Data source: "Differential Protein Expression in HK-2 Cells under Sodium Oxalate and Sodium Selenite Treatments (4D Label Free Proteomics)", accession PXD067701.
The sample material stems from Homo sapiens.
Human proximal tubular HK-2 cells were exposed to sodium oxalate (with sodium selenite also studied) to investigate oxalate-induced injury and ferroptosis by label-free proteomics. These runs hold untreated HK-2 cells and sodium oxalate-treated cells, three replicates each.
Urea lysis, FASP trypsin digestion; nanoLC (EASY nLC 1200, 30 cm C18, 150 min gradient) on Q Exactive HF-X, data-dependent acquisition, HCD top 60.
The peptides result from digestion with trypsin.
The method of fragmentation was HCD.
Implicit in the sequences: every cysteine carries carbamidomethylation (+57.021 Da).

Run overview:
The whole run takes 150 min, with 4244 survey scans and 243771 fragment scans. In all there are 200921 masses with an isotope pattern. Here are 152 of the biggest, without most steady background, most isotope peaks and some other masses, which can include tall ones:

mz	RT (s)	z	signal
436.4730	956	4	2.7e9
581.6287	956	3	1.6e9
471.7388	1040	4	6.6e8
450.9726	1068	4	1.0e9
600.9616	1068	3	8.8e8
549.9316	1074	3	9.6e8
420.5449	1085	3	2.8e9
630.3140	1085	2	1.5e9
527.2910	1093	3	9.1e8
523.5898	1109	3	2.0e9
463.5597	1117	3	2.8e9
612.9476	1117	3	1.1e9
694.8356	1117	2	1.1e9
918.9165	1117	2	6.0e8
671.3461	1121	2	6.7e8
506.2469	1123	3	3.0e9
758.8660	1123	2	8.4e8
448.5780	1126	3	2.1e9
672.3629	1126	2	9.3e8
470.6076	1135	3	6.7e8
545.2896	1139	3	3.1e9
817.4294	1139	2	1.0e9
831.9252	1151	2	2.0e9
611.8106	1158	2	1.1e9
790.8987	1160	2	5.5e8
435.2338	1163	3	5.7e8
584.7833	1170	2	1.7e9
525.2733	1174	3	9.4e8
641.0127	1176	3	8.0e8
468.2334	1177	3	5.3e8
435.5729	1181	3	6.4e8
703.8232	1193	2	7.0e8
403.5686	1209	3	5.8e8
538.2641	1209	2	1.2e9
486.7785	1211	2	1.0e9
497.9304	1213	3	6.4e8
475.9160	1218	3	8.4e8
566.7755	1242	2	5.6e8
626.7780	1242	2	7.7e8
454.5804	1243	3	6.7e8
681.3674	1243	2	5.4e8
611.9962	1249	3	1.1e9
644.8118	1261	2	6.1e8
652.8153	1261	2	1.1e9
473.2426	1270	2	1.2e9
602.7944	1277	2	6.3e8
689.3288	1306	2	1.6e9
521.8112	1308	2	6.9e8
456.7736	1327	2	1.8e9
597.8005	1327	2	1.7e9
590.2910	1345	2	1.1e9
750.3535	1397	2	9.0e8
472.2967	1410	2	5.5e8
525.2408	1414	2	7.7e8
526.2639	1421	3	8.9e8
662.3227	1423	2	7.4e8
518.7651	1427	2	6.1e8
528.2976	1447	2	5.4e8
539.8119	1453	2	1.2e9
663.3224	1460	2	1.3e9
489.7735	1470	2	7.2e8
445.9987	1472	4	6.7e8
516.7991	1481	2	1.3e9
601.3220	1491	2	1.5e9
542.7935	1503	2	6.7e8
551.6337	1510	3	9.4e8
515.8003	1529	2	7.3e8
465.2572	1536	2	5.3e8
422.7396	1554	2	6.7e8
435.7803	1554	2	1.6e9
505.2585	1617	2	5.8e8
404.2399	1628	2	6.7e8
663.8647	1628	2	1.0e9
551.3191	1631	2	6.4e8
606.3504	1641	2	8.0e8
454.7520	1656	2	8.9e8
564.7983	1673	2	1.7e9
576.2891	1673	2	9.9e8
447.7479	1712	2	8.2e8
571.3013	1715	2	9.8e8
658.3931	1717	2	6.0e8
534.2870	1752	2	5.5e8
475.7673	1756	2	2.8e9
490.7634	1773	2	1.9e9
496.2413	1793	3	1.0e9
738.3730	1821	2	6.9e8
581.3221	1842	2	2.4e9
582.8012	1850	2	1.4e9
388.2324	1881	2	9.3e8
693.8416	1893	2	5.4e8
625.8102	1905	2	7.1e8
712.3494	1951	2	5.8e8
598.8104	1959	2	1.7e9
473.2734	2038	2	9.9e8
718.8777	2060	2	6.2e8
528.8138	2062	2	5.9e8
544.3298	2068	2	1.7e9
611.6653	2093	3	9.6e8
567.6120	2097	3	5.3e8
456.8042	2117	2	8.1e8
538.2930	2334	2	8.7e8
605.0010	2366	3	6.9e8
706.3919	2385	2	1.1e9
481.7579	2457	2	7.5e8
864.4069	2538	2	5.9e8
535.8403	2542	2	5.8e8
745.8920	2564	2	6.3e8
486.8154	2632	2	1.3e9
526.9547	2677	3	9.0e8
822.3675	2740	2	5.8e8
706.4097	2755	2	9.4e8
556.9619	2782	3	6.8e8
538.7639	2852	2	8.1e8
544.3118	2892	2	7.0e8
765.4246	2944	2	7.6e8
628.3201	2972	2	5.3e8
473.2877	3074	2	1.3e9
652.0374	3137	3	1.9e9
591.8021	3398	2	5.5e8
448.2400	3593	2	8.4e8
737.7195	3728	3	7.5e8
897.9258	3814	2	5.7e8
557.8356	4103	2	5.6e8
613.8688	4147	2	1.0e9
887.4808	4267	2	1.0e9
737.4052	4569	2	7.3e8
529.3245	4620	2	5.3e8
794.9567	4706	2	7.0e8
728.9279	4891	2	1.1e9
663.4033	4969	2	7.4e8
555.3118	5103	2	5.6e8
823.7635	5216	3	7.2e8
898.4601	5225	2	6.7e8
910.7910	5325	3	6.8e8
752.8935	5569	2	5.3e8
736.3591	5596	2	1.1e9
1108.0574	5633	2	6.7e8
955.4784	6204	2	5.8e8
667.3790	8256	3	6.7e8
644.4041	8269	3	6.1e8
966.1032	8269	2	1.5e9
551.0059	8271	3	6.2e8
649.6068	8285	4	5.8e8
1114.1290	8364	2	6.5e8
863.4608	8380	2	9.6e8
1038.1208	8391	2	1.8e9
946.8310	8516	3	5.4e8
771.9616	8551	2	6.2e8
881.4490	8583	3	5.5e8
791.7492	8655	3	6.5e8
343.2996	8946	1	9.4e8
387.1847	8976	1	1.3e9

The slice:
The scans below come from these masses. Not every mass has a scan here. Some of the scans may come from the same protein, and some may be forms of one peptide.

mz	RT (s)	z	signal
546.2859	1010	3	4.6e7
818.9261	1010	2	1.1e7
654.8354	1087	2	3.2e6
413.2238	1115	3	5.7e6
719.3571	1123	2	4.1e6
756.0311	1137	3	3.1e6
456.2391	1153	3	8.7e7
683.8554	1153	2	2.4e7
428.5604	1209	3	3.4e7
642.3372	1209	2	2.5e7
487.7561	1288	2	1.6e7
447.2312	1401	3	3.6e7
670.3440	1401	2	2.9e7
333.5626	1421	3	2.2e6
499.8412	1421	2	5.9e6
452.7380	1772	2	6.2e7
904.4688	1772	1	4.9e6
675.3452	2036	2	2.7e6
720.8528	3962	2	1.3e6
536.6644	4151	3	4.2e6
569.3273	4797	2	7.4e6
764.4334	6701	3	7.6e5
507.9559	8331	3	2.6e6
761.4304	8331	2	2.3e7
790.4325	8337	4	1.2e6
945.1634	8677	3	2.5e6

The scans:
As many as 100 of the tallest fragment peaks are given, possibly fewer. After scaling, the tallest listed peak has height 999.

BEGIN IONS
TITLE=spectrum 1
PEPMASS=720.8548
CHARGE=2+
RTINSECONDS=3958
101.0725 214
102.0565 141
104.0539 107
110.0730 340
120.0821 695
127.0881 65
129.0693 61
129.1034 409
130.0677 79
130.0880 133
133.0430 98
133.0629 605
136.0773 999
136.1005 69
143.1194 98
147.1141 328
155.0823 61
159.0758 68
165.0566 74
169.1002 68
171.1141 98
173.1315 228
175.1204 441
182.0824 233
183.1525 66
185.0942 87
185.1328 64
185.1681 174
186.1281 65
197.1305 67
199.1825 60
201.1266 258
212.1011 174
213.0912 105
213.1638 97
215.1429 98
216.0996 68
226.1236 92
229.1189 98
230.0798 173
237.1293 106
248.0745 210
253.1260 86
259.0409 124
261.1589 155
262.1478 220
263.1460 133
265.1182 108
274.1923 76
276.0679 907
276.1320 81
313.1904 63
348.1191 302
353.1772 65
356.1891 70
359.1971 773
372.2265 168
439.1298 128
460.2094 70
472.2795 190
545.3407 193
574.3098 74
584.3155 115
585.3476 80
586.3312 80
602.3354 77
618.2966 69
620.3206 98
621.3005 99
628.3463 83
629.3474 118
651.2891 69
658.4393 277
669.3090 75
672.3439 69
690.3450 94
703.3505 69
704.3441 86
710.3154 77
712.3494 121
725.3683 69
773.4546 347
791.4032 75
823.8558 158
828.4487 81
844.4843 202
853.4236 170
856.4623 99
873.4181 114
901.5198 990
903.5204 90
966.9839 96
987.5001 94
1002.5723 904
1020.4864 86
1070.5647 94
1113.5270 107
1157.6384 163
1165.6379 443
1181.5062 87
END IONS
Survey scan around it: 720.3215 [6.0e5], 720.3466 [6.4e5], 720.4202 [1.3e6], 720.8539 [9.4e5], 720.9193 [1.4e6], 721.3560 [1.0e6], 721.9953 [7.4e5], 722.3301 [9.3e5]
Leading candidate: DCYTGADLSALVR (very strong)
Source protein: Nuclear valosin-containing protein-like (NVL, O15381)
Ions assigned: 175.1204 -> y1 | 274.1923 -> y2 | 545.3407 -> y5 | 658.4393 -> y6 | 773.4546 -> y7 | 844.4843 -> y8 | 901.5198 -> y9 | 1002.5723 -> y10 | 1165.6379 -> y11 | 276.0679 -> b2 | 439.1298 -> b3 | 574.3098 -> y11-H2O++ | 248.0745 -> a2 | 712.3494 -> parent-NH3++ | 133.0430 -> Imm-C(cam) | 136.0773 -> Imm-Y

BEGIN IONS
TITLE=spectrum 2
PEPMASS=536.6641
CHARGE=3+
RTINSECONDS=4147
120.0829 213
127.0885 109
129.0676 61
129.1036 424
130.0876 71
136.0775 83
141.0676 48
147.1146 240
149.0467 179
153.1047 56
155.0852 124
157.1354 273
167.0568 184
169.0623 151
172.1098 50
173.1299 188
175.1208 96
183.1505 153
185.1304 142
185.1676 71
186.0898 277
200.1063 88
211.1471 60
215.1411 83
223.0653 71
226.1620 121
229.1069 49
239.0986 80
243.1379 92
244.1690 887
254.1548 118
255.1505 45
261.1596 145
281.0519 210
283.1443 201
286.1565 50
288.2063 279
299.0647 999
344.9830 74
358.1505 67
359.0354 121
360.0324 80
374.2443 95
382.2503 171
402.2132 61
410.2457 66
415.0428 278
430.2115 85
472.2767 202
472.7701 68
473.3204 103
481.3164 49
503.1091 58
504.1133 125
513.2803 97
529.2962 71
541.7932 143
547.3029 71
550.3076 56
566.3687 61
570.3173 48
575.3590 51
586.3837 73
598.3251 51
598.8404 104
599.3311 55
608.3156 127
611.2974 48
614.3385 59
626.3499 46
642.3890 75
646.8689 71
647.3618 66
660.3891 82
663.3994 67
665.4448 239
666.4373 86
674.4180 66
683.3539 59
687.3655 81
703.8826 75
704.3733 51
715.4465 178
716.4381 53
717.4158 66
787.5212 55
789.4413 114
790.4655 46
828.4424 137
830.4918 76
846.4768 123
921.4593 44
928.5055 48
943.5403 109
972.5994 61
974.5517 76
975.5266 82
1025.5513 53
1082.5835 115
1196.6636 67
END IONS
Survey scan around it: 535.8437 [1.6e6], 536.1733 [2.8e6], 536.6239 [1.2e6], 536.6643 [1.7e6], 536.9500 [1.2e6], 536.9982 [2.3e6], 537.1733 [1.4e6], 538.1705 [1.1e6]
Leading candidate: AIVKPGVPMEIVLNK (very strong)
Source protein: Hypoxia up-regulated protein 1 (HYOU1, Q9Y4L1)
Ions assigned: 147.1146 -> y1 | 261.1596 -> y2 | 374.2443 -> y3 | 473.3204 -> y4 | 586.3837 -> y5 | 715.4465 -> y6 | 846.4768 -> y7 | 943.5403 -> y8 | 472.2767 -> y8++ | 550.3076 -> y10++ | 1196.6636 -> y11 | 598.8404 -> y11++ | 185.1304 -> b2 | 566.3687 -> b6 | 665.4448 -> b7 | 674.4180 -> b13++ | 129.1036 -> y1-H2O | 130.0876 -> y1-NH3 | 513.2803 -> y9-NH3++ | 1082.5835 -> y10-NH3 | 541.7932 -> y10-NH3++ | 157.1354 -> a2 | 254.1548 -> int PGV | 358.1505 -> int PME | 382.2503 -> int VKPG | 611.2974 -> int PGVPME

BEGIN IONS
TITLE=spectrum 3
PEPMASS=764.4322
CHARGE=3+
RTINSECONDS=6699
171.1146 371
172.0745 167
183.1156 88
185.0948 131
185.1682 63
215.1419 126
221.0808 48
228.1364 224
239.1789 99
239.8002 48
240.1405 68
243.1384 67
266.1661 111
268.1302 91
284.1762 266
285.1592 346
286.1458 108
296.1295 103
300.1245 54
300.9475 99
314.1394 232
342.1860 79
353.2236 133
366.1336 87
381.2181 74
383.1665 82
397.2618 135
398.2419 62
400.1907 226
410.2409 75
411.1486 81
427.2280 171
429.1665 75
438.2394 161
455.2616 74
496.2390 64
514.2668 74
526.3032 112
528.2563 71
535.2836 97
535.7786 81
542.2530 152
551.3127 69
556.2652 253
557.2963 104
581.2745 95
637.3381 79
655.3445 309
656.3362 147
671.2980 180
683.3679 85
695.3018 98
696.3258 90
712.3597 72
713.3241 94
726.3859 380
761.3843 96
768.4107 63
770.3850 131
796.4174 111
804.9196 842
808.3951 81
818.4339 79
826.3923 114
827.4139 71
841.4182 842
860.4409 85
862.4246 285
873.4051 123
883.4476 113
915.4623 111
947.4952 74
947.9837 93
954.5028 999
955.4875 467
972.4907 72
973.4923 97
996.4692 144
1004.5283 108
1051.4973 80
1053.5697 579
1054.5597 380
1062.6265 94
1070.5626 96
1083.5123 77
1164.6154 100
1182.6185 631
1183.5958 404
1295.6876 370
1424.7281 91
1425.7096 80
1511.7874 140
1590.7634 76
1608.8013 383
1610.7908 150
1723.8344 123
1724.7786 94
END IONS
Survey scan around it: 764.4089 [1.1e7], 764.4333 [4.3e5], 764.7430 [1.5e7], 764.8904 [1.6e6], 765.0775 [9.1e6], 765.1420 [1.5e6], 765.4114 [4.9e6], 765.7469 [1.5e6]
Leading candidate: GEEQALAAAVLGLLCVQLGPGPK (weak)
Source protein: Interferon-related developmental regulator 2 (IFRD2, Q12894), if the peptide is right
Ions assigned: 398.2419 -> y4 | 455.2616 -> y5 | 228.1364 -> y5++ | 955.4875 -> y9 | 770.3850 -> b8 | 841.4182 -> b9 | 1053.5697 -> b11 | 381.2181 -> y4-NH3 | 438.2394 -> y5-NH3 | 551.3127 -> y6-NH3

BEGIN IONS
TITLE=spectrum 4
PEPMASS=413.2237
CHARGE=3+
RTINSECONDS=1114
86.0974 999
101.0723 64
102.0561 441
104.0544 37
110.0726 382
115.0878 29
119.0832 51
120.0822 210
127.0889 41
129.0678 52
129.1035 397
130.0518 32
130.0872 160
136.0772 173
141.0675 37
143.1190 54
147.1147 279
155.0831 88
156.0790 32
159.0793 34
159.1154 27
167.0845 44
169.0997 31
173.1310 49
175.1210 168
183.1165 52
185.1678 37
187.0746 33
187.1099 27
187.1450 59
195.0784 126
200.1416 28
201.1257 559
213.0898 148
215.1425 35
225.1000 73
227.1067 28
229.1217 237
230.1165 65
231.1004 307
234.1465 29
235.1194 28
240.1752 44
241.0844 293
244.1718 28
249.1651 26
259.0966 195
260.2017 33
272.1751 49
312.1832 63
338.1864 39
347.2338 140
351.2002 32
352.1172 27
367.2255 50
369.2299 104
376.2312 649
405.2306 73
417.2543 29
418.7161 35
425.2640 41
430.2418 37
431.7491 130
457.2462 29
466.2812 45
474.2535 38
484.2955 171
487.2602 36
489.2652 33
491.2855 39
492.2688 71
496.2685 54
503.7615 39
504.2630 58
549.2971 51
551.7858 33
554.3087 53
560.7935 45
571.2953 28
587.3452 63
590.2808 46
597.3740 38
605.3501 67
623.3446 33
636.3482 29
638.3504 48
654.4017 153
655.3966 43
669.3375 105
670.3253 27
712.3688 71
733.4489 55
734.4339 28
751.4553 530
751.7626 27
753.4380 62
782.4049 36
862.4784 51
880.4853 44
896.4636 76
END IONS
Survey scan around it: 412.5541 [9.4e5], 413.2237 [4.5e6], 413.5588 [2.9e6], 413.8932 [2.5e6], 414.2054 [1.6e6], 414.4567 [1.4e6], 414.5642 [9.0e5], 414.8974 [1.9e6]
Leading candidate: VEEEPGIHSLK (very strong)
Source protein: Hypoxia up-regulated protein 1 (HYOU1, Q9Y4L1)
Ions assigned: 147.1147 -> y1 | 260.2017 -> y2 | 347.2338 -> y3 | 484.2955 -> y4 | 597.3740 -> y5 | 654.4017 -> y6 | 751.4553 -> y7 | 376.2312 -> y7++ | 229.1217 -> b2 | 129.1035 -> y1-H2O | 130.0872 -> y1-NH3 | 466.2812 -> y4-H2O | 733.4489 -> y7-H2O | 734.4339 -> y7-NH3 | 367.2255 -> y7-H2O++ | 431.7491 -> y8-H2O++ | 496.2685 -> y9-H2O++ | 560.7935 -> y10-H2O++ | 201.1257 -> a2 | 127.0889 -> int PG-CO | 155.0831 -> int PG | 225.1000 -> int HS | 227.1067 -> int EP | 231.1004 -> int EE-CO | 241.0844 -> int EE-H2O | 259.0966 -> int EE | 338.1864 -> int IHS | 405.2306 -> int PGIH | 605.3501 -> int PGIHSL | 86.0974 -> Imm-L/I | 102.0561 -> Imm-E | 110.0726 -> Imm-H

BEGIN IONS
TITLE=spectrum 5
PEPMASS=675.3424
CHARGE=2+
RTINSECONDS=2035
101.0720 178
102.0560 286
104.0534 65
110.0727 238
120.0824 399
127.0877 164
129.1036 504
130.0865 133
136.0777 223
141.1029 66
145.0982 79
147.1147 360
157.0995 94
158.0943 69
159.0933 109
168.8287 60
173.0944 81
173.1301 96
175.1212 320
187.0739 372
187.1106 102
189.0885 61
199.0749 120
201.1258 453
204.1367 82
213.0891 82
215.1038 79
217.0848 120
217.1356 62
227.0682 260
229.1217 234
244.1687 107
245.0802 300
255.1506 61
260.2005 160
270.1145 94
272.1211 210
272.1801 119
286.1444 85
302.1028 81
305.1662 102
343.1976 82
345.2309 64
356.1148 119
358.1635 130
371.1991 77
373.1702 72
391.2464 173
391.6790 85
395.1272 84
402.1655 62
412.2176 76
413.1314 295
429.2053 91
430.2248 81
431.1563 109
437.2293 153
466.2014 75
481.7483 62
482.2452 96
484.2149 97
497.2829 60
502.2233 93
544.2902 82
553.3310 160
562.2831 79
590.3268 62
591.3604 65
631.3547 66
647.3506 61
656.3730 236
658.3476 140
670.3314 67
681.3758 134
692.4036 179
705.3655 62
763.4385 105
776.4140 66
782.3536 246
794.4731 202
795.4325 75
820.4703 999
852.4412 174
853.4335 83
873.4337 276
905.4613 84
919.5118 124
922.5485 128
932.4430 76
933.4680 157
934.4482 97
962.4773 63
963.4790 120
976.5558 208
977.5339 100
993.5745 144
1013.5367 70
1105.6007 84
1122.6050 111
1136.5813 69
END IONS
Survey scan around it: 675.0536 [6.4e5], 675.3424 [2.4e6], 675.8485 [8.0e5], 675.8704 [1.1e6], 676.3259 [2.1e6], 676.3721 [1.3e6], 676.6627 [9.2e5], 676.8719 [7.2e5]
Leading candidate: EDEGVGATTVMLK (very strong)
Source protein: Hypoxia up-regulated protein 1 (HYOU1, Q9Y4L1)
Ions assigned: 147.1147 -> y1 | 260.2005 -> y2 | 391.2464 -> y3 | 591.3604 -> y5 | 692.4036 -> y6 | 763.4385 -> y7 | 820.4703 -> y8 | 976.5558 -> y10 | 1105.6007 -> y11 | 245.0802 -> b2 | 129.1036 -> y1-H2O | 130.0865 -> y1-NH3 | 544.2902 -> y11-H2O++ | 227.0682 -> b2-H2O | 356.1148 -> b3-H2O | 413.1314 -> b4-H2O | 102.0560 -> a1 | 217.0848 -> a2 | 286.1444 -> int EGV | 302.1028 -> int DEG | 104.0534 -> Imm-M

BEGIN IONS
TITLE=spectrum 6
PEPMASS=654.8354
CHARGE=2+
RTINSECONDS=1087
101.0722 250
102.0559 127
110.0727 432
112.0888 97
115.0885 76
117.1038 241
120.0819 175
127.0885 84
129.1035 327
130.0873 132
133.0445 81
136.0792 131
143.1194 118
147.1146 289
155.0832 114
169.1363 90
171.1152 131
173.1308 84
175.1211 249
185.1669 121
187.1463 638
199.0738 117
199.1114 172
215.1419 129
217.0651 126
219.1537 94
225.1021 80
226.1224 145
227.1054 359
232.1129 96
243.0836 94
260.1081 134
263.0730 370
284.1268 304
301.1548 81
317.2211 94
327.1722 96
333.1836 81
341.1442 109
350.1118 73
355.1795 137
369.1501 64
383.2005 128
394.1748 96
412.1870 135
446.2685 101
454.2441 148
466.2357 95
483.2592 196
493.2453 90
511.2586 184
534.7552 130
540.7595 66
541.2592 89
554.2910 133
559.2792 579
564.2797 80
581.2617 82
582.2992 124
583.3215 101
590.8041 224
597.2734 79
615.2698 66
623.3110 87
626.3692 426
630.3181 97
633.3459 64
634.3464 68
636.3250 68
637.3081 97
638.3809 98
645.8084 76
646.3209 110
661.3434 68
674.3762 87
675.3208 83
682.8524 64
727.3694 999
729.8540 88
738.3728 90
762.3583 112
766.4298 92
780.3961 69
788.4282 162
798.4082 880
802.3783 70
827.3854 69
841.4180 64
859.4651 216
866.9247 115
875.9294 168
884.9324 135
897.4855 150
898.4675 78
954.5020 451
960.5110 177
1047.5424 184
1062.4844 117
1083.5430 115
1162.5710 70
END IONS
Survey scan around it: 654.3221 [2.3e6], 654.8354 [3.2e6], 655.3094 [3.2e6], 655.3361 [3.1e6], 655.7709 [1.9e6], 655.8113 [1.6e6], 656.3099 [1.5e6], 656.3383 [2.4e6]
Leading candidate: AGPEGVAPAPEGEK (very strong)
Source protein: Hypoxia up-regulated protein 1 (HYOU1, Q9Y4L1)
Ions assigned: 147.1146 -> y1 | 333.1836 -> y3 | 559.2792 -> y5 | 630.3181 -> y6 | 727.3694 -> y7 | 798.4082 -> y8 | 897.4855 -> y9 | 954.5020 -> y10 | 1083.5430 -> y11 | 590.8041 -> y12++ | 226.1224 -> b3 | 412.1870 -> b5 | 511.2586 -> b6 | 582.2992 -> b7 | 129.1035 -> y1-H2O | 130.0873 -> y1-NH3 | 355.1795 -> y7-H2O++ | 780.3961 -> y8-H2O | 394.1748 -> b5-H2O | 493.2453 -> b6-H2O | 564.2797 -> b7-H2O | 661.3434 -> b8-H2O | 101.0722 -> a2 | 483.2592 -> a6 | 646.3209 -> parent-NH3++ | 284.1268 -> int GPE | 383.2005 -> int PEGV | 581.2617 -> int PAPEGE | 102.0559 -> Imm-E

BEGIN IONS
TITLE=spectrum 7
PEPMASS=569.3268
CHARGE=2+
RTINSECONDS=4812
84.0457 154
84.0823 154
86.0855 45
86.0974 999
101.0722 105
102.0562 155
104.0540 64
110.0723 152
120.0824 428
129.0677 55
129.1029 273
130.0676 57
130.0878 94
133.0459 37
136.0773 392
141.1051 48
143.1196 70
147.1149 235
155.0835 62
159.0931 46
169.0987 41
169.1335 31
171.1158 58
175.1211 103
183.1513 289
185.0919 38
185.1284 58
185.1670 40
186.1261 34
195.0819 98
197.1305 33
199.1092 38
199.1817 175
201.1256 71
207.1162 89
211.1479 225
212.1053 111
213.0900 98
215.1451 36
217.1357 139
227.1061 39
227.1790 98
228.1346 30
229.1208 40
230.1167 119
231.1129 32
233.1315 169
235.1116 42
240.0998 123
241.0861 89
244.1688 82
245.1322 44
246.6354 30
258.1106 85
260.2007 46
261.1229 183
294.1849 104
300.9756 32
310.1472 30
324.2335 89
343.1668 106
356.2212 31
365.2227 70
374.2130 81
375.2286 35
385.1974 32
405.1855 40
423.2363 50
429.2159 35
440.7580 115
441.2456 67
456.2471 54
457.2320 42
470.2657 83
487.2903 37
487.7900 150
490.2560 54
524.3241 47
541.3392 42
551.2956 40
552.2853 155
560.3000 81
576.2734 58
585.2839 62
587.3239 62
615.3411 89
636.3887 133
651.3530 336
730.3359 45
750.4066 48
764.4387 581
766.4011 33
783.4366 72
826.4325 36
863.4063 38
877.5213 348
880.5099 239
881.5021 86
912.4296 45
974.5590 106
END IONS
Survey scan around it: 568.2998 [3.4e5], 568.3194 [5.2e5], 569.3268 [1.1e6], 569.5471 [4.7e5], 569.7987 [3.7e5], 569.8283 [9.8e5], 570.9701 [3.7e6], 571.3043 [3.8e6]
Leading candidate: YPILVEFTR (very strong)
Source protein: Hypoxia up-regulated protein 1 (HYOU1, Q9Y4L1)
Ions assigned: 175.1211 -> y1 | 423.2363 -> y3 | 552.2853 -> y4 | 651.3530 -> y5 | 764.4387 -> y6 | 877.5213 -> y7 | 974.5590 -> y8 | 487.7900 -> y8++ | 261.1229 -> b2 | 374.2130 -> b3 | 487.2903 -> b4 | 233.1315 -> a2 | 324.2335 -> int PIL | 84.0457 -> Imm-E-H2O | 86.0974 -> Imm-L/I | 102.0562 -> Imm-E | 120.0824 -> Imm-F | 136.0773 -> Imm-Y

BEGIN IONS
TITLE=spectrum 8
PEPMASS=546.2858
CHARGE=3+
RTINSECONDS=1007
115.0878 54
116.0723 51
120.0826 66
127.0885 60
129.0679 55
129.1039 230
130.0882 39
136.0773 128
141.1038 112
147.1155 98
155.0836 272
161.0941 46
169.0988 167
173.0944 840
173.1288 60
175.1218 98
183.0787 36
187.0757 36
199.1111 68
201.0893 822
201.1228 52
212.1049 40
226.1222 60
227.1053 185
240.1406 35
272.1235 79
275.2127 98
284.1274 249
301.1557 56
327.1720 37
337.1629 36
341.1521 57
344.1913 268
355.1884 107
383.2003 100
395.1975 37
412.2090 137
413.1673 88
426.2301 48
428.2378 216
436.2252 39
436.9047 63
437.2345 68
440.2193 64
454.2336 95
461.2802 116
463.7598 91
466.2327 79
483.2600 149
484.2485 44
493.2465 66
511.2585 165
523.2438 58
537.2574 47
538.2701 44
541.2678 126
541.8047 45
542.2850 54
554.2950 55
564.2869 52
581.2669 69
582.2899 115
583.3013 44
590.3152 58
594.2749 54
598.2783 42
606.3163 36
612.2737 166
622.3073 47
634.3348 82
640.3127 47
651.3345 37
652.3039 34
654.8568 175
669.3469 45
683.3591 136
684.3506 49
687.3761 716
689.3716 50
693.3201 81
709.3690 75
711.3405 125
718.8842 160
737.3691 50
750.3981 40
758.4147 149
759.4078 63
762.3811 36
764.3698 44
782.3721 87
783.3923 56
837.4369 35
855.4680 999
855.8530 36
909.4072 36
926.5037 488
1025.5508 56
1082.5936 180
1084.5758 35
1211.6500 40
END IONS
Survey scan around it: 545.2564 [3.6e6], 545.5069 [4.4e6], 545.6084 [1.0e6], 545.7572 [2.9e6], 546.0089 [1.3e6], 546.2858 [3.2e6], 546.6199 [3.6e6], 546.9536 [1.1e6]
Leading candidate: AEAGPEGVAPAPEGEKK (very strong)
Source protein: Hypoxia up-regulated protein 1 (HYOU1, Q9Y4L1)
Ions assigned: 147.1155 -> y1 | 275.2127 -> y2 | 461.2802 -> y4 | 590.3152 -> y5 | 687.3761 -> y6 | 344.1913 -> y6++ | 758.4147 -> y7 | 855.4680 -> y8 | 428.2378 -> y8++ | 926.5037 -> y9 | 463.7598 -> y9++ | 1025.5508 -> y10 | 1082.5936 -> y11 | 541.8047 -> y11++ | 1211.6500 -> y12 | 606.3163 -> y12++ | 654.8568 -> y13++ | 683.3591 -> y14++ | 718.8842 -> y15++ | 783.3923 -> y16++ | 201.0893 -> b2 | 272.1235 -> b3 | 612.2737 -> b7 | 711.3405 -> b8 | 782.3721 -> b9 | 129.1039 -> y1-H2O | 130.0882 -> y1-NH3 | 669.3469 -> y6-H2O | 837.4369 -> y8-H2O | 183.0787 -> b2-H2O | 693.3201 -> b8-H2O | 764.3698 -> b9-H2O | 737.3691 -> b16-NH3++ | 173.0944 -> a2 | 127.0885 -> int GP-CO | 129.0679 -> int AG | 141.1038 -> int AP-CO | 155.0836 -> int GP | 169.0988 -> int AP | 187.0757 -> int EG | 199.1111 -> int PE-CO | 226.1222 -> int AGP | 227.1053 -> int PE | 284.1274 -> int GPE | 341.1521 -> int GPEG | 383.2003 -> int PEGV | 395.1975 -> int PAPE | 454.2336 -> int PEGVA | 541.2678 -> int PEGEK | 581.2669 -> int PAPEGE

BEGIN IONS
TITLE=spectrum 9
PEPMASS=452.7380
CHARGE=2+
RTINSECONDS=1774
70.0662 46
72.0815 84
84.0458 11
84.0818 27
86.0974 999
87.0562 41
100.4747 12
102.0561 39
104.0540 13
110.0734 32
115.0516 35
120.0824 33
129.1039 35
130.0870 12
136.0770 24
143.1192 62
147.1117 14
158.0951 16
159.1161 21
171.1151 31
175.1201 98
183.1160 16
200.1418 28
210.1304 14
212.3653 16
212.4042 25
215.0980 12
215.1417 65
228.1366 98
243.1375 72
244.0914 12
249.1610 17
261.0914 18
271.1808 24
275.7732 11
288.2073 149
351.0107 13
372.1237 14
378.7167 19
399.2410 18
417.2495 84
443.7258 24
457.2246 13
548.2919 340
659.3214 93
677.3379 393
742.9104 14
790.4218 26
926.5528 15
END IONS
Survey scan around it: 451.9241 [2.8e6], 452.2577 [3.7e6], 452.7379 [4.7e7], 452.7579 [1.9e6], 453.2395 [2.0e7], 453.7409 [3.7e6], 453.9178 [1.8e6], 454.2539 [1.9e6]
Leading candidate: GGLEMELR (very strong)
Source protein: Hypoxia up-regulated protein 1 (HYOU1, Q9Y4L1)
Ions assigned: 175.1201 -> y1 | 288.2073 -> y2 | 417.2495 -> y3 | 548.2919 -> y4 | 677.3379 -> y5 | 790.4218 -> y6 | 115.0516 -> b2 | 228.1366 -> b3 | 158.0951 -> y1-NH3 | 271.1808 -> y2-NH3 | 399.2410 -> y3-H2O | 659.3214 -> y5-H2O | 87.0562 -> a2 | 200.1418 -> a3 | 143.1192 -> int GL-CO | 171.1151 -> int GL | 215.1417 -> int LE-CO | 243.1375 -> int LE | 261.0914 -> int EM | 84.0458 -> Imm-E-H2O | 86.0974 -> Imm-L/I | 102.0561 -> Imm-E | 104.0540 -> Imm-M

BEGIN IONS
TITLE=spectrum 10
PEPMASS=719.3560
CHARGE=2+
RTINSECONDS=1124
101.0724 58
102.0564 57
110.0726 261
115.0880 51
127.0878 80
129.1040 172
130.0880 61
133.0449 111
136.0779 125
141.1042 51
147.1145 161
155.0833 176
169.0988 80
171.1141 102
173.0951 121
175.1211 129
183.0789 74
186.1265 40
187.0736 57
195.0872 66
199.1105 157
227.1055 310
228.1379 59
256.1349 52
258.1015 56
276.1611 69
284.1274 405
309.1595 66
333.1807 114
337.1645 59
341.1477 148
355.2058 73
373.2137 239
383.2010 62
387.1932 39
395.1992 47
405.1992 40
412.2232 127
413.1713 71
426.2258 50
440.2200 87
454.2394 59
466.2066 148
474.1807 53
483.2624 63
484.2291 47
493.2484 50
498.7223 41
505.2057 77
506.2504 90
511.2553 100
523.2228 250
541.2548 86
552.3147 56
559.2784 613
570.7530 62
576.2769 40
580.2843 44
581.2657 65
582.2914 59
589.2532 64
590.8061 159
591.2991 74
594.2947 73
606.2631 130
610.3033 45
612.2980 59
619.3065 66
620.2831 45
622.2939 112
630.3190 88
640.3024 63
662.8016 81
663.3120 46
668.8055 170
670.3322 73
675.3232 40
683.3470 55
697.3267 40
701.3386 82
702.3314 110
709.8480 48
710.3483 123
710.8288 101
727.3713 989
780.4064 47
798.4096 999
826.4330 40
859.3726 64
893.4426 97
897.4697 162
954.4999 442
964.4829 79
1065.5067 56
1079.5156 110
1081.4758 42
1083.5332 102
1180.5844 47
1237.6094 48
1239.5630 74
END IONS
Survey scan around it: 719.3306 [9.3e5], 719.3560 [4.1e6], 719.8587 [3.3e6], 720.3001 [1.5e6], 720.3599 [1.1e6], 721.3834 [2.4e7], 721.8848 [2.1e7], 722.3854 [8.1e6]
Against scan 6, this peptide measures about 129.04 Da heavier. The peaks in common include that scan's y5, y6, y7, y8, y9, y10, y11 and y12++. Shifted by that mass: that scan's b6 to 640.3024 (b7 here).
Leading candidate: EAGPEGVAPAPEGEK (very strong)
Source protein: Hypoxia up-regulated protein 1 (HYOU1, Q9Y4L1)
Ions assigned: 147.1145 -> y1 | 276.1611 -> y2 | 333.1807 -> y3 | 559.2784 -> y5 | 630.3190 -> y6 | 727.3713 -> y7 | 798.4096 -> y8 | 897.4697 -> y9 | 954.4999 -> y10 | 1083.5332 -> y11 | 1180.5844 -> y12 | 590.8061 -> y12++ | 1237.6094 -> y13 | 619.3065 -> y13++ | 640.3024 -> b7 | 129.1040 -> y1-H2O | 130.0880 -> y1-NH3 | 612.2980 -> y6-H2O | 780.4064 -> y8-H2O | 582.2914 -> y12-NH3++ | 610.3033 -> y13-H2O++ | 183.0789 -> b2-H2O | 466.2066 -> b5-H2O | 523.2228 -> b6-H2O | 622.2939 -> b7-H2O | 102.0564 -> a1 | 173.0951 -> a2 | 710.3483 -> parent-H2O++ | 710.8288 -> parent-NH3++ | 127.0878 -> int GP-CO | 141.1042 -> int AP-CO | 155.0833 -> int GP | 169.0988 -> int AP | 171.1141 -> int VA | 187.0736 -> int EG | 199.1105 -> int PE-CO | 227.1055 -> int PE | 228.1379 -> int GVA | 284.1274 -> int GPE | 341.1477 -> int GPEG | 395.1992 -> int PAPE | 413.1713 -> int PEGE | 581.2657 -> int PAPEGE

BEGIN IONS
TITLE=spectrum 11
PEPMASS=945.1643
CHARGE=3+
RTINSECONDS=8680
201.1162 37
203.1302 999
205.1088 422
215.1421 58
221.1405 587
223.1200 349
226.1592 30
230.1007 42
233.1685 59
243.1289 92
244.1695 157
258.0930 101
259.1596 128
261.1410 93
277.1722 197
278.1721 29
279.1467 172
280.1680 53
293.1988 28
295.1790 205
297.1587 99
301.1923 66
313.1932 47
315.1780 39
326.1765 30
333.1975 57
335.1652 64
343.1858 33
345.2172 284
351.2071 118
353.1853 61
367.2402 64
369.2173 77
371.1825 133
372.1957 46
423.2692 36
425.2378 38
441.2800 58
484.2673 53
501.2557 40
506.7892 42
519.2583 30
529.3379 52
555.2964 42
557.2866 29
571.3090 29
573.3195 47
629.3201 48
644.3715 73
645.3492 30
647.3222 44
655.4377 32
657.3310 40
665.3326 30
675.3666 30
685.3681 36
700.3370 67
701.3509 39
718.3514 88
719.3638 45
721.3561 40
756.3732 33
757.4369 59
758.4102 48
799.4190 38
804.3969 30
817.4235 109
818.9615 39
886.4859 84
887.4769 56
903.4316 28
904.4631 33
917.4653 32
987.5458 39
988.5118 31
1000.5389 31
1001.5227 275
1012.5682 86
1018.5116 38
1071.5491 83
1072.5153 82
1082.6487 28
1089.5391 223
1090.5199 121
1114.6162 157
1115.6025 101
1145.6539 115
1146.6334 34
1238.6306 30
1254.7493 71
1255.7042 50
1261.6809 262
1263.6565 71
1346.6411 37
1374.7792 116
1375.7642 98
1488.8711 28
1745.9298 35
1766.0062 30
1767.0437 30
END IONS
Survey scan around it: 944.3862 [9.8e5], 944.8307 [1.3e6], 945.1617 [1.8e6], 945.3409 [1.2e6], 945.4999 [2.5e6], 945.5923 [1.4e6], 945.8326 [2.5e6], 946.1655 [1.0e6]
Leading candidate: ELFEQAVSNAPCIIFIDEIDAITPK (very strong)
Source protein: Nuclear valosin-containing protein-like (NVL, O15381)
Ions assigned: 244.1695 -> y2 | 345.2172 -> y3 | 529.3379 -> y5 | 644.3715 -> y6 | 757.4369 -> y7 | 886.4859 -> y8 | 1001.5227 -> y9 | 501.2557 -> y9++ | 1114.6162 -> y10 | 1261.6809 -> y11 | 1374.7792 -> y12 | 519.2583 -> b4 | 647.3222 -> b5 | 718.3514 -> b6 | 817.4235 -> b7 | 904.4631 -> b8 | 1018.5116 -> b9 | 1089.5391 -> b10 | 1346.6411 -> b12 | 226.1592 -> y2-H2O | 441.2800 -> y4-NH3 | 221.1405 -> y4-NH3++ | 372.1957 -> b3-H2O | 700.3370 -> b6-H2O | 799.4190 -> b7-H2O | 1072.5153 -> b10-NH3 | 215.1421 -> a2 | 484.2673 -> int PCII

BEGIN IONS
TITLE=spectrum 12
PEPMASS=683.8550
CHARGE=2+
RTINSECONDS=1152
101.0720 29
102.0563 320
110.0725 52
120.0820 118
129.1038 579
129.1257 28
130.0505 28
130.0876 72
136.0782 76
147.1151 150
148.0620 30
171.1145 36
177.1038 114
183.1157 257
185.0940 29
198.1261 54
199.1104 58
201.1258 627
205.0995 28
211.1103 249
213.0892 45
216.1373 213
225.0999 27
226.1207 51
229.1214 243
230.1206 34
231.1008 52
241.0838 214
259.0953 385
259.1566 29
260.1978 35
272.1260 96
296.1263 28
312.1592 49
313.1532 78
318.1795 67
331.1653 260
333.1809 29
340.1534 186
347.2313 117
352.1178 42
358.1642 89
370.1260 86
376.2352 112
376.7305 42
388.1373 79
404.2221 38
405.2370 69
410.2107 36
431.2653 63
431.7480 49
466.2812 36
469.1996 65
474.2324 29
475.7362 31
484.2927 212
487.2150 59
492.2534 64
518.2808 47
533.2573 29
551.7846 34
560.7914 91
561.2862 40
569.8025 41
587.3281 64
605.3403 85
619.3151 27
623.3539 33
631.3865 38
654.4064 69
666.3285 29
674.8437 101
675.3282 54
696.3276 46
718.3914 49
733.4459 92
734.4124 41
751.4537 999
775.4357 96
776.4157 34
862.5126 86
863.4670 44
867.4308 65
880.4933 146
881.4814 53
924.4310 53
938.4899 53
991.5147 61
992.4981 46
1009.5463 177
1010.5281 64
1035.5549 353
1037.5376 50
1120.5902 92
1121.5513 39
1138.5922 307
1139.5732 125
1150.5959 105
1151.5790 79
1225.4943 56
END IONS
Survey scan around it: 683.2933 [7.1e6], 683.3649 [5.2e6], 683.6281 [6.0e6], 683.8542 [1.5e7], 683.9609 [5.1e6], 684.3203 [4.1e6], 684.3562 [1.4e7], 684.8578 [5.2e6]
Relative to scan 4, this peptide measures about 129.05 Da heavier. Recurring here: that scan's y1, y2, y3, y4, y6, y7 and y7++. Moved by the same mass: scan 4's b2 to 358.1642 (b3 here).
Leading candidate: EVEEEPGIHSLK (very strong)
Source protein: Hypoxia up-regulated protein 1 (HYOU1, Q9Y4L1)
Ions assigned: 147.1151 -> y1 | 260.1978 -> y2 | 347.2313 -> y3 | 484.2927 -> y4 | 654.4064 -> y6 | 751.4537 -> y7 | 376.2352 -> y7++ | 880.4933 -> y8 | 1009.5463 -> y9 | 1138.5922 -> y10 | 569.8025 -> y10++ | 619.3151 -> y11++ | 229.1214 -> b2 | 358.1642 -> b3 | 487.2150 -> b4 | 129.1038 -> y1-H2O | 130.0876 -> y1-NH3 | 466.2812 -> y4-H2O | 733.4459 -> y7-H2O | 734.4124 -> y7-NH3 | 863.4670 -> y8-NH3 | 431.7480 -> y8-H2O++ | 991.5147 -> y9-H2O | 992.4981 -> y9-NH3 | 1120.5902 -> y10-H2O | 1121.5513 -> y10-NH3 | 560.7914 -> y10-H2O++ | 561.2862 -> y10-NH3++ | 211.1103 -> b2-H2O | 340.1534 -> b3-H2O | 469.1996 -> b4-H2O | 102.0563 -> a1 | 201.1258 -> a2 | 674.8437 -> parent-H2O++ | 675.3282 -> parent-NH3++ | 171.1145 -> int GI | 225.0999 -> int HS | 231.1008 -> int EE-CO | 241.0838 -> int EE-H2O | 259.0953 -> int EE | 370.1260 -> int EEE-H2O | 388.1373 -> int EEE | 110.0725 -> Imm-H

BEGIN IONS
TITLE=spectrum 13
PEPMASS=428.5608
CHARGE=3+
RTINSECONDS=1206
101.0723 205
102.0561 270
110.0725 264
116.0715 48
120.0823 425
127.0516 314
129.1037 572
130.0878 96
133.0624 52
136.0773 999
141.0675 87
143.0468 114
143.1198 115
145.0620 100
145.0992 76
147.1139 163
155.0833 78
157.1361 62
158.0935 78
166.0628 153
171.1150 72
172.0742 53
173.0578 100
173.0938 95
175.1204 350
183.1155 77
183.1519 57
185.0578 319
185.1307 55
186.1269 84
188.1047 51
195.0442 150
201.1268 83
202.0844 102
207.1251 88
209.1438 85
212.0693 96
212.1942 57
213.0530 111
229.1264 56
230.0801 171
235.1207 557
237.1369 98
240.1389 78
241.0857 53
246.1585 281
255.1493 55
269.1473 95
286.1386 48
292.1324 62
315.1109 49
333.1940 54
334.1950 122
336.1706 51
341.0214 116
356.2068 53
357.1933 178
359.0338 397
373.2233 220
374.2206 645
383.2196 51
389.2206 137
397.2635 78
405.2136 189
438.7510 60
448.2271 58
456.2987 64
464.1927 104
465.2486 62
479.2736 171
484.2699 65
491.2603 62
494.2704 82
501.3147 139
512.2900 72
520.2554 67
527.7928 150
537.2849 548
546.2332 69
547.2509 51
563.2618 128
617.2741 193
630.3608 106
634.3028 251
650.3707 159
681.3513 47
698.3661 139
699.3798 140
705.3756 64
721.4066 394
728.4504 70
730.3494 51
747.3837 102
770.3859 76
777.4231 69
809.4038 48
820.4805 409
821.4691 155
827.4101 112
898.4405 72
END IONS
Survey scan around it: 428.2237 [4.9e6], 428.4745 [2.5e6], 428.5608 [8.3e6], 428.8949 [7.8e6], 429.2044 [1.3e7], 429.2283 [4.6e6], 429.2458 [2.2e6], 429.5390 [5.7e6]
Leading candidate: DNPHVALYQAR (very strong)
Source protein: Hypoxia up-regulated protein 1 (HYOU1, Q9Y4L1)
Ions assigned: 175.1204 -> y1 | 246.1585 -> y2 | 374.2206 -> y3 | 537.2849 -> y4 | 269.1473 -> y4++ | 650.3707 -> y5 | 721.4066 -> y6 | 820.4805 -> y7 | 479.2736 -> y8++ | 527.7928 -> y9++ | 230.0801 -> b2 | 464.1927 -> b4 | 563.2618 -> b5 | 634.3028 -> b6 | 747.3837 -> b7 | 158.0935 -> y1-NH3 | 356.2068 -> y3-H2O | 357.1933 -> y3-NH3 | 520.2554 -> y4-NH3 | 212.0693 -> b2-H2O | 213.0530 -> b2-NH3 | 546.2332 -> b5-NH3 | 617.2741 -> b6-NH3 | 730.3494 -> b7-NH3 | 202.0844 -> a2 | 143.1198 -> int VA-CO | 157.1361 -> int AL-CO | 171.1150 -> int VA | 185.1307 -> int AL | 207.1251 -> int PH-CO | 209.1438 -> int HV-CO | 235.1207 -> int PH | 237.1369 -> int HV | 292.1324 -> int YQ | 101.0723 -> Imm-Q | 110.0725 -> Imm-H | 136.0773 -> Imm-Y

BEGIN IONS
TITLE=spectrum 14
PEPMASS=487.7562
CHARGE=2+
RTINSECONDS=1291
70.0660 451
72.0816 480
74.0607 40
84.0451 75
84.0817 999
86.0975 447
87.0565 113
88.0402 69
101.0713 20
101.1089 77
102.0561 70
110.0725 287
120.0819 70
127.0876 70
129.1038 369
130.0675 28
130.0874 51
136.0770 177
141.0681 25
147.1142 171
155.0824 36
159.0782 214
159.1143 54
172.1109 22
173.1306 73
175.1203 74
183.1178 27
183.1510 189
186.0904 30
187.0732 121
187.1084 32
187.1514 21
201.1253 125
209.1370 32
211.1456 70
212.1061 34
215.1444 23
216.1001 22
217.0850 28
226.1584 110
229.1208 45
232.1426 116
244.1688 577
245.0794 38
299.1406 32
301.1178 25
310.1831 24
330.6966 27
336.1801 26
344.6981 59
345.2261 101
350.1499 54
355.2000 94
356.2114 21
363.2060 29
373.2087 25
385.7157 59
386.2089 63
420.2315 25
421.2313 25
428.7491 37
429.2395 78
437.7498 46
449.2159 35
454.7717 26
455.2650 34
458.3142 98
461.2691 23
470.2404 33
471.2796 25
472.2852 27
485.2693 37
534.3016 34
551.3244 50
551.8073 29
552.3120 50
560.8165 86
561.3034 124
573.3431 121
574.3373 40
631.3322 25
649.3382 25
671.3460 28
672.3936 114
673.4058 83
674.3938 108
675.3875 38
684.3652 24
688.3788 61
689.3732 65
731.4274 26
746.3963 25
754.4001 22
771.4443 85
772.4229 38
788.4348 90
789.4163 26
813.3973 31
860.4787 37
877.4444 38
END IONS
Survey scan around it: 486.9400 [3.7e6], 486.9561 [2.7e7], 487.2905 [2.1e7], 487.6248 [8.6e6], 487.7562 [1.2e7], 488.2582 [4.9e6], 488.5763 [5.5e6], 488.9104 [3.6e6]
Leading candidate: DANTDLIGR (strong)
Source protein: Monocarboxylate transporter 1 (SLC16A1, P53985)
Ions assigned: 175.1203 -> y1 | 232.1426 -> y2 | 345.2261 -> y3 | 458.3142 -> y4 | 573.3431 -> y5 | 674.3938 -> y6 | 788.4348 -> y7 | 187.0732 -> b2 | 301.1178 -> b3 | 385.7157 -> y7-H2O++ | 386.2089 -> y7-NH3++ | 421.2313 -> y8-H2O++ | 88.0402 -> a1 | 159.0782 -> a2 | 74.0607 -> Imm-T | 86.0975 -> Imm-L/I | 87.0565 -> Imm-N

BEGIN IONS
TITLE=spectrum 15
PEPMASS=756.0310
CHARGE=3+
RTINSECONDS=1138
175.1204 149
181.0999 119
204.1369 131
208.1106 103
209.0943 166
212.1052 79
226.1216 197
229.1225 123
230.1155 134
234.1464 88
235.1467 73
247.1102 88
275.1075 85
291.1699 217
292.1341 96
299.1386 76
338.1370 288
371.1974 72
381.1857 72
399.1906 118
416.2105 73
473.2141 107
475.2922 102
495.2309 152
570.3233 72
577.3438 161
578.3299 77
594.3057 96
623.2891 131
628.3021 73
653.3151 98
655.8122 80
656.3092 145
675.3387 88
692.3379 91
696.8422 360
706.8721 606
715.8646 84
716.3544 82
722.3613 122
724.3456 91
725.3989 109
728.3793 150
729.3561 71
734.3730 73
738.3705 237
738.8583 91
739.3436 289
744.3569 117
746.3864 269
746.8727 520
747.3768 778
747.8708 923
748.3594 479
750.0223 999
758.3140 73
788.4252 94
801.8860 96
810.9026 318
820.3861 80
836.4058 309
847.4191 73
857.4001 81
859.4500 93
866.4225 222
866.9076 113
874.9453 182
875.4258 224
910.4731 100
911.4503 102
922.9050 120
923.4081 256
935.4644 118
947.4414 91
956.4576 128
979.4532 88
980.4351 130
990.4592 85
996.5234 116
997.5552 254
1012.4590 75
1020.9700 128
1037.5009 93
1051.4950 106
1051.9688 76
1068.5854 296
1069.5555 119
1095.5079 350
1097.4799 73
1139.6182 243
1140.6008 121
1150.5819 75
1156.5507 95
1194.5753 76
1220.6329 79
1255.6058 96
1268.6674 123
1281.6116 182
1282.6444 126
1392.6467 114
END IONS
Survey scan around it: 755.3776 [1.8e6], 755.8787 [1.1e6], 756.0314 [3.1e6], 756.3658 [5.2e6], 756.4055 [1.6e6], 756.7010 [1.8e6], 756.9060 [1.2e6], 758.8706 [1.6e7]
Leading candidate: QPEYQEVSTEEQREEISGK (moderate)
Source protein: Hypoxia up-regulated protein 1 (HYOU1, Q9Y4L1), if the peptide is right
Ions assigned: 204.1369 -> y2 | 291.1699 -> y3 | 653.3151 -> y11++ | 1392.6467 -> y12 | 696.8422 -> y12++ | 746.3864 -> y13++ | 810.9026 -> y14++ | 874.9453 -> y15++ | 956.4576 -> y16++ | 1020.9700 -> y17++ | 226.1216 -> b2 | 801.8860 -> y14-H2O++ | 866.4225 -> y15-NH3++ | 947.4414 -> y16-H2O++ | 1012.4590 -> y17-NH3++ | 208.1106 -> b2-H2O | 209.0943 -> b2-NH3 | 338.1370 -> b3-NH3 | 758.3140 -> b6-NH3 | 922.9050 -> b15-H2O++ | 923.4081 -> b15-NH3++ | 979.4532 -> b16-H2O++ | 1051.4950 -> b18-H2O++ | 1051.9688 -> b18-NH3++ | 750.0223 -> parent-H2O+++

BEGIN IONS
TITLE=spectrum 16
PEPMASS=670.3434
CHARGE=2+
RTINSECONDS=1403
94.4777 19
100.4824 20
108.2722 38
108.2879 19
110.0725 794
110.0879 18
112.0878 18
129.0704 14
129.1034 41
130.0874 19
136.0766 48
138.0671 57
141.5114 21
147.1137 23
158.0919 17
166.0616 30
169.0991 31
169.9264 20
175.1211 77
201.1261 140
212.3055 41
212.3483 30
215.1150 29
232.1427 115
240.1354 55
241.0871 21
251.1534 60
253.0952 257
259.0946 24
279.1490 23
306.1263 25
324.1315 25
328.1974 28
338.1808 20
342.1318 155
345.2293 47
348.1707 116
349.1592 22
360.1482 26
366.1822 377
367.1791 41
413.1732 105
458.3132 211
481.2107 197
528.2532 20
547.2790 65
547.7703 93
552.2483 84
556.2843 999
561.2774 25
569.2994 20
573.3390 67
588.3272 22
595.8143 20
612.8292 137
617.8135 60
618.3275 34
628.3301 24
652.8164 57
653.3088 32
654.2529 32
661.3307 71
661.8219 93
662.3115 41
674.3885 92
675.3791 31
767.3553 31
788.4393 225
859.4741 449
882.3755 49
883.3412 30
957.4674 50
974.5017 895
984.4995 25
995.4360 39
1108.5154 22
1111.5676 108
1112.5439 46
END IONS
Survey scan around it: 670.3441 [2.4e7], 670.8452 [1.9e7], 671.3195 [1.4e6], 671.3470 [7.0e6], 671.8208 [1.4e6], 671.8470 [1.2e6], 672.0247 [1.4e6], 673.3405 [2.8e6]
Against scan 14, the neutral mass is about 365.17 Da heavier. The peaks in common include that scan's y1, y2, y3, y4, y5, y6 and y7. Shifted by that mass: scan 14's b2 to 552.2483 (b5 here).
Leading candidate: DLHDANTDLIGR (very strong)
Source protein: Monocarboxylate transporter 1 (SLC16A1, P53985)
Ions assigned: 175.1211 -> y1 | 232.1427 -> y2 | 345.2293 -> y3 | 458.3132 -> y4 | 573.3390 -> y5 | 674.3885 -> y6 | 788.4393 -> y7 | 859.4741 -> y8 | 974.5017 -> y9 | 1111.5676 -> y10 | 556.2843 -> y10++ | 612.8292 -> y11++ | 366.1822 -> b3 | 481.2107 -> b4 | 552.2483 -> b5 | 882.3755 -> b8 | 158.0919 -> y1-NH3 | 215.1150 -> y2-NH3 | 328.1974 -> y3-NH3 | 957.4674 -> y9-NH3 | 547.2790 -> y10-H2O++ | 547.7703 -> y10-NH3++ | 348.1707 -> b3-H2O | 201.1261 -> a2 | 338.1808 -> a3 | 661.3307 -> parent-H2O++ | 661.8219 -> parent-NH3++ | 251.1534 -> int LH | 253.0952 -> int HD | 324.1315 -> int HDA | 110.0725 -> Imm-H | 112.0878 -> Imm-R-NH3

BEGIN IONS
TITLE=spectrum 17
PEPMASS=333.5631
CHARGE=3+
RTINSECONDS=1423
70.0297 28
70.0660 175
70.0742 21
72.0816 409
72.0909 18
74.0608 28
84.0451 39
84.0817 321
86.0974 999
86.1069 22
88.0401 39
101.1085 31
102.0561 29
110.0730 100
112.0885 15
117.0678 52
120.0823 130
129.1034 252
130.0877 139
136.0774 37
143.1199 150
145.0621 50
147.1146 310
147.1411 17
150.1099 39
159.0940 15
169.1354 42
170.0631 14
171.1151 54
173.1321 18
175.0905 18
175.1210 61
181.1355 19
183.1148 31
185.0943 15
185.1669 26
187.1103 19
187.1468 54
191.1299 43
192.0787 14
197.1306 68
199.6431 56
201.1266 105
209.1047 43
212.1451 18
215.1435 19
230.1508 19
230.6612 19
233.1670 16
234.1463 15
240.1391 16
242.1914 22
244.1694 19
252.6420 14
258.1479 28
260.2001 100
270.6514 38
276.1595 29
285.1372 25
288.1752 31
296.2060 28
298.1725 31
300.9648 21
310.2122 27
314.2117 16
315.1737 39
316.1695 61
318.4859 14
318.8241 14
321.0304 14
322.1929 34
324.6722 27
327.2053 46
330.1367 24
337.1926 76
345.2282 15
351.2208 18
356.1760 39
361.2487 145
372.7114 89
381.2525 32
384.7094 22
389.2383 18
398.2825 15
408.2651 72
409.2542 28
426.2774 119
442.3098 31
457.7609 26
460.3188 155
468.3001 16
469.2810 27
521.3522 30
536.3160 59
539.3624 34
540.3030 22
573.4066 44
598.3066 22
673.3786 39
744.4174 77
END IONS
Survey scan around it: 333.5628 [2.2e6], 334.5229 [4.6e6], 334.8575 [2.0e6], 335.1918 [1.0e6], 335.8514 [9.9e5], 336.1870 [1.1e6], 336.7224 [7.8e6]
Leading candidate: KTPVIVTLK (very strong)
Source protein: Hypoxia up-regulated protein 1 (HYOU1, Q9Y4L1)
Ions assigned: 147.1146 -> y1 | 74.0608 -> y1++ | 260.2001 -> y2 | 361.2487 -> y3 | 460.3188 -> y4 | 230.6612 -> y4++ | 573.4066 -> y5 | 230.1508 -> b2 | 327.2053 -> b3 | 426.2774 -> b4 | 539.3624 -> b5 | 129.1034 -> y1-H2O | 130.0877 -> y1-NH3 | 242.1914 -> y2-H2O | 442.3098 -> y4-H2O | 212.1451 -> b2-H2O | 408.2651 -> b4-H2O | 409.2542 -> b4-NH3 | 521.3522 -> b5-H2O | 101.1085 -> a1 | 398.2825 -> a4 | 169.1354 -> int PV-CO | 173.1321 -> int VT-CO | 183.1148 -> int VT-H2O | 187.1468 -> int TL-CO | 197.1306 -> int PV | 201.1266 -> int VT | 215.1435 -> int TL | 314.2117 -> int IVT | 70.0660 -> Imm-P | 72.0816 -> Imm-V | 84.0817 -> Imm-K-NH3 | 86.0974 -> Imm-L/I

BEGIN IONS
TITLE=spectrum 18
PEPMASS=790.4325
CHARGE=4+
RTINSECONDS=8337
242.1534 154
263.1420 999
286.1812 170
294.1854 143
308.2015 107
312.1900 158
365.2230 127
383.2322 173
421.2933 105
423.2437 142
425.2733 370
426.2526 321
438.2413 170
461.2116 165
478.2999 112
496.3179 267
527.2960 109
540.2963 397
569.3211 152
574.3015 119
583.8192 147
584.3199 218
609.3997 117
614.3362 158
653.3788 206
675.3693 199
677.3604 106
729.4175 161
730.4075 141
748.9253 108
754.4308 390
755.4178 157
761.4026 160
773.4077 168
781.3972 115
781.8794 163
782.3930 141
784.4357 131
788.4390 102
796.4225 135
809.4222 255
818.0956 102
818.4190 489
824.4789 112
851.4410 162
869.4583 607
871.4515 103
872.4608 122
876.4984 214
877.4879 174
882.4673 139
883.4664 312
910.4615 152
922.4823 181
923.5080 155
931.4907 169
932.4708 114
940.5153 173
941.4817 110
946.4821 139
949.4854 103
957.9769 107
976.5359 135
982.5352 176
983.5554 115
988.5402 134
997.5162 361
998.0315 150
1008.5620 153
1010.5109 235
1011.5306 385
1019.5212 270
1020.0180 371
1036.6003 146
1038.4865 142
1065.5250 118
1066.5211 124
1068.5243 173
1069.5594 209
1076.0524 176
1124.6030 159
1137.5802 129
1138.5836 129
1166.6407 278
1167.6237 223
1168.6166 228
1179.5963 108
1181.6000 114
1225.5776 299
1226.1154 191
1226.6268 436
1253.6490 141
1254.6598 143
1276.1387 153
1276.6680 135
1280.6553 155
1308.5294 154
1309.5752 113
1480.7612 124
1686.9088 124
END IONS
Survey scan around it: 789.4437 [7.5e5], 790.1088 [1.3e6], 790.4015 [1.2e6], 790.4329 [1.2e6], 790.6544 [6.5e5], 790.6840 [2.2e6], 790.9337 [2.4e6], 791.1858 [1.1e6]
Leading candidate: LPLTALVDGQIFCLHGGLSPSIDTLDHIR (very strong)
Source protein: Serine/threonine-protein phosphatase 2A catalytic subunit alpha isoform (PPP2CA, P67775) (or a close relative)
Ions assigned: 540.2963 -> y4 | 653.3788 -> y5 | 754.4308 -> y6 | 869.4583 -> y7 | 982.5352 -> y8 | 1069.5594 -> y9 | 1166.6407 -> y10 | 583.8192 -> y10++ | 1253.6490 -> y11 | 1480.7612 -> y14 | 809.4222 -> y15++ | 1019.5212 -> y18++ | 1076.0524 -> y19++ | 1168.6166 -> y21++ | 1226.1154 -> y22++ | 425.2733 -> b4 | 496.3179 -> b5 | 609.3997 -> b6 | 1008.5620 -> b10 | 851.4410 -> y7-H2O | 675.3693 -> y12-NH3++ | 1010.5109 -> y18-H2O++ | 478.2999 -> b5-H2O | 988.5402 -> b19-NH3++ | 383.2322 -> int PLTA | 1020.0180 -> y18++ 13C | 1226.6268 -> y22++ 13C | 1254.6598 -> y11 13C

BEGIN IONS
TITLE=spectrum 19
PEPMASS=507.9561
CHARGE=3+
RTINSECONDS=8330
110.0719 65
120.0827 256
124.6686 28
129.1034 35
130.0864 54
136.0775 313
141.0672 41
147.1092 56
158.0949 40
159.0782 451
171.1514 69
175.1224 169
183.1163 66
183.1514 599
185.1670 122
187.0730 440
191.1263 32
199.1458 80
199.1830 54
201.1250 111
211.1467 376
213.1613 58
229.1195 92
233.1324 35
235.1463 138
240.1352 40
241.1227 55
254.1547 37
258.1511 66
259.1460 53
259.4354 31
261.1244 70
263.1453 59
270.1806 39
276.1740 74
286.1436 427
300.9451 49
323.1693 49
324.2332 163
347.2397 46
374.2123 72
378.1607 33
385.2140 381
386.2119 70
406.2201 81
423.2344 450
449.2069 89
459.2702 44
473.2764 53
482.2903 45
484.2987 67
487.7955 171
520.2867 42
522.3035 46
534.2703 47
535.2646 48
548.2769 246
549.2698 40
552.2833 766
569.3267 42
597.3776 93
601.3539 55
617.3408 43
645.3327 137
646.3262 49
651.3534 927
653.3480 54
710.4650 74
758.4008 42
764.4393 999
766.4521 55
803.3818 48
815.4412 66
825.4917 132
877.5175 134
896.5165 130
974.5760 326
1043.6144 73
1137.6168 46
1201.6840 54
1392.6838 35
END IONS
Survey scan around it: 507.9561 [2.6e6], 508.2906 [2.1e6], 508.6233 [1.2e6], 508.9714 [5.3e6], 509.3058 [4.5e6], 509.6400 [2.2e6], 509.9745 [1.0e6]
Relative to scan 7, this peptide measures about 384.21 Da heavier. Recurring here: that scan's y1, y3, y4, y5, y6, y7, y8 and y8++. Moved by the same mass: that scan's b2 to 645.3327 (b6 here).
Leading candidate: DAVVYPILVEFTR (very strong)
Source protein: Hypoxia up-regulated protein 1 (HYOU1, Q9Y4L1)
Ions assigned: 175.1224 -> y1 | 276.1740 -> y2 | 423.2344 -> y3 | 552.2833 -> y4 | 651.3534 -> y5 | 764.4393 -> y6 | 877.5175 -> y7 | 974.5760 -> y8 | 487.7955 -> y8++ | 569.3267 -> y9++ | 187.0730 -> b2 | 286.1436 -> b3 | 385.2140 -> b4 | 548.2769 -> b5 | 645.3327 -> b6 | 158.0949 -> y1-NH3 | 259.1460 -> y2-NH3 | 406.2201 -> y3-NH3 | 534.2703 -> y4-H2O | 535.2646 -> y4-NH3 | 374.2123 -> y6-NH3++ | 159.0782 -> a2 | 258.1511 -> a3 | 171.1514 -> int VV-CO | 183.1514 -> int PI-CO | 185.1670 -> int LV-CO | 199.1458 -> int VV | 201.1250 -> int VE-CO | 211.1467 -> int PI | 213.1613 -> int LV | 229.1195 -> int VE | 233.1324 -> int YP-CO | 261.1244 -> int YP | 324.2332 -> int PIL | 120.0827 -> Imm-F | 136.0775 -> Imm-Y

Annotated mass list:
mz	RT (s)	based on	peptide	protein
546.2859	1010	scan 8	AEAGPEGVAPAPEGEKK	HYOU1
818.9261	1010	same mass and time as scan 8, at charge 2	AEAGPEGVAPAPEGEKK	HYOU1
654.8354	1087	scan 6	AGPEGVAPAPEGEK	HYOU1
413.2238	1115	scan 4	VEEEPGIHSLK	HYOU1
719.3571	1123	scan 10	EAGPEGVAPAPEGEK	HYOU1
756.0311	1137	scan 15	QPEYQEVSTEEQREEISGK (uncertain)	HYOU1, if the peptide is right
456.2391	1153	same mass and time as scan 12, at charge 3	EVEEEPGIHSLK	HYOU1
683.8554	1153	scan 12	EVEEEPGIHSLK	HYOU1
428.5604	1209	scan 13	DNPHVALYQAR	HYOU1
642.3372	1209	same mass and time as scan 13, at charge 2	DNPHVALYQAR	HYOU1
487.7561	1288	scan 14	DANTDLIGR	SLC16A1
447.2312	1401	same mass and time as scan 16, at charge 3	DLHDANTDLIGR	SLC16A1
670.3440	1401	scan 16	DLHDANTDLIGR	SLC16A1
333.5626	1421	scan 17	KTPVIVTLK	HYOU1
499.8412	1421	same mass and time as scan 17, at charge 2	KTPVIVTLK	HYOU1
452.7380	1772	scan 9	GGLEMELR	HYOU1
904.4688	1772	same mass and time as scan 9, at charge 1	GGLEMELR	HYOU1
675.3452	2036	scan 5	EDEGVGATTVMLK	HYOU1
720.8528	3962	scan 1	DCYTGADLSALVR	NVL
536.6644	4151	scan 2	AIVKPGVPMEIVLNK	HYOU1
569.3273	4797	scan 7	YPILVEFTR	HYOU1
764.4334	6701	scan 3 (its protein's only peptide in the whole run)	GEEQALAAAVLGLLCVQLGPGPK (only a guess)	IFRD2, if the peptide is right (rests on one peptide)
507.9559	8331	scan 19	DAVVYPILVEFTR	HYOU1
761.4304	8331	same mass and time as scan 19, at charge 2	DAVVYPILVEFTR	HYOU1
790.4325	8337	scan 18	LPLTALVDGQIFCLHGGLSPSIDTLDHIR	PPP2CA (or a close relative)
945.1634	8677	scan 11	ELFEQAVSNAPCIIFIDEIDAITPK	NVL

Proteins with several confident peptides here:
- Scans 1 and 11: 2 peptides of Nuclear valosin-containing protein-like (NVL, O15381). These scans cover residues 348-372 and 786-798 of its 856 residues.
- Scans 2, 4, 5, 6, 7, 8, 9, 10, 12, 13, 17 and 19: 12 peptides of Hypoxia up-regulated protein 1 (HYOU1, Q9Y4L1). These scans cover residues 48-62, 67-75, 109-119, 271-278, 439-463, 670-686 and 783-795 of its 999 residues. Scan 15 may belong here too.
- Scans 14 and 16: 2 peptides of Monocarboxylate transporter 1 (SLC16A1, P53985). These scans cover residues 225-236 of its 500 residues.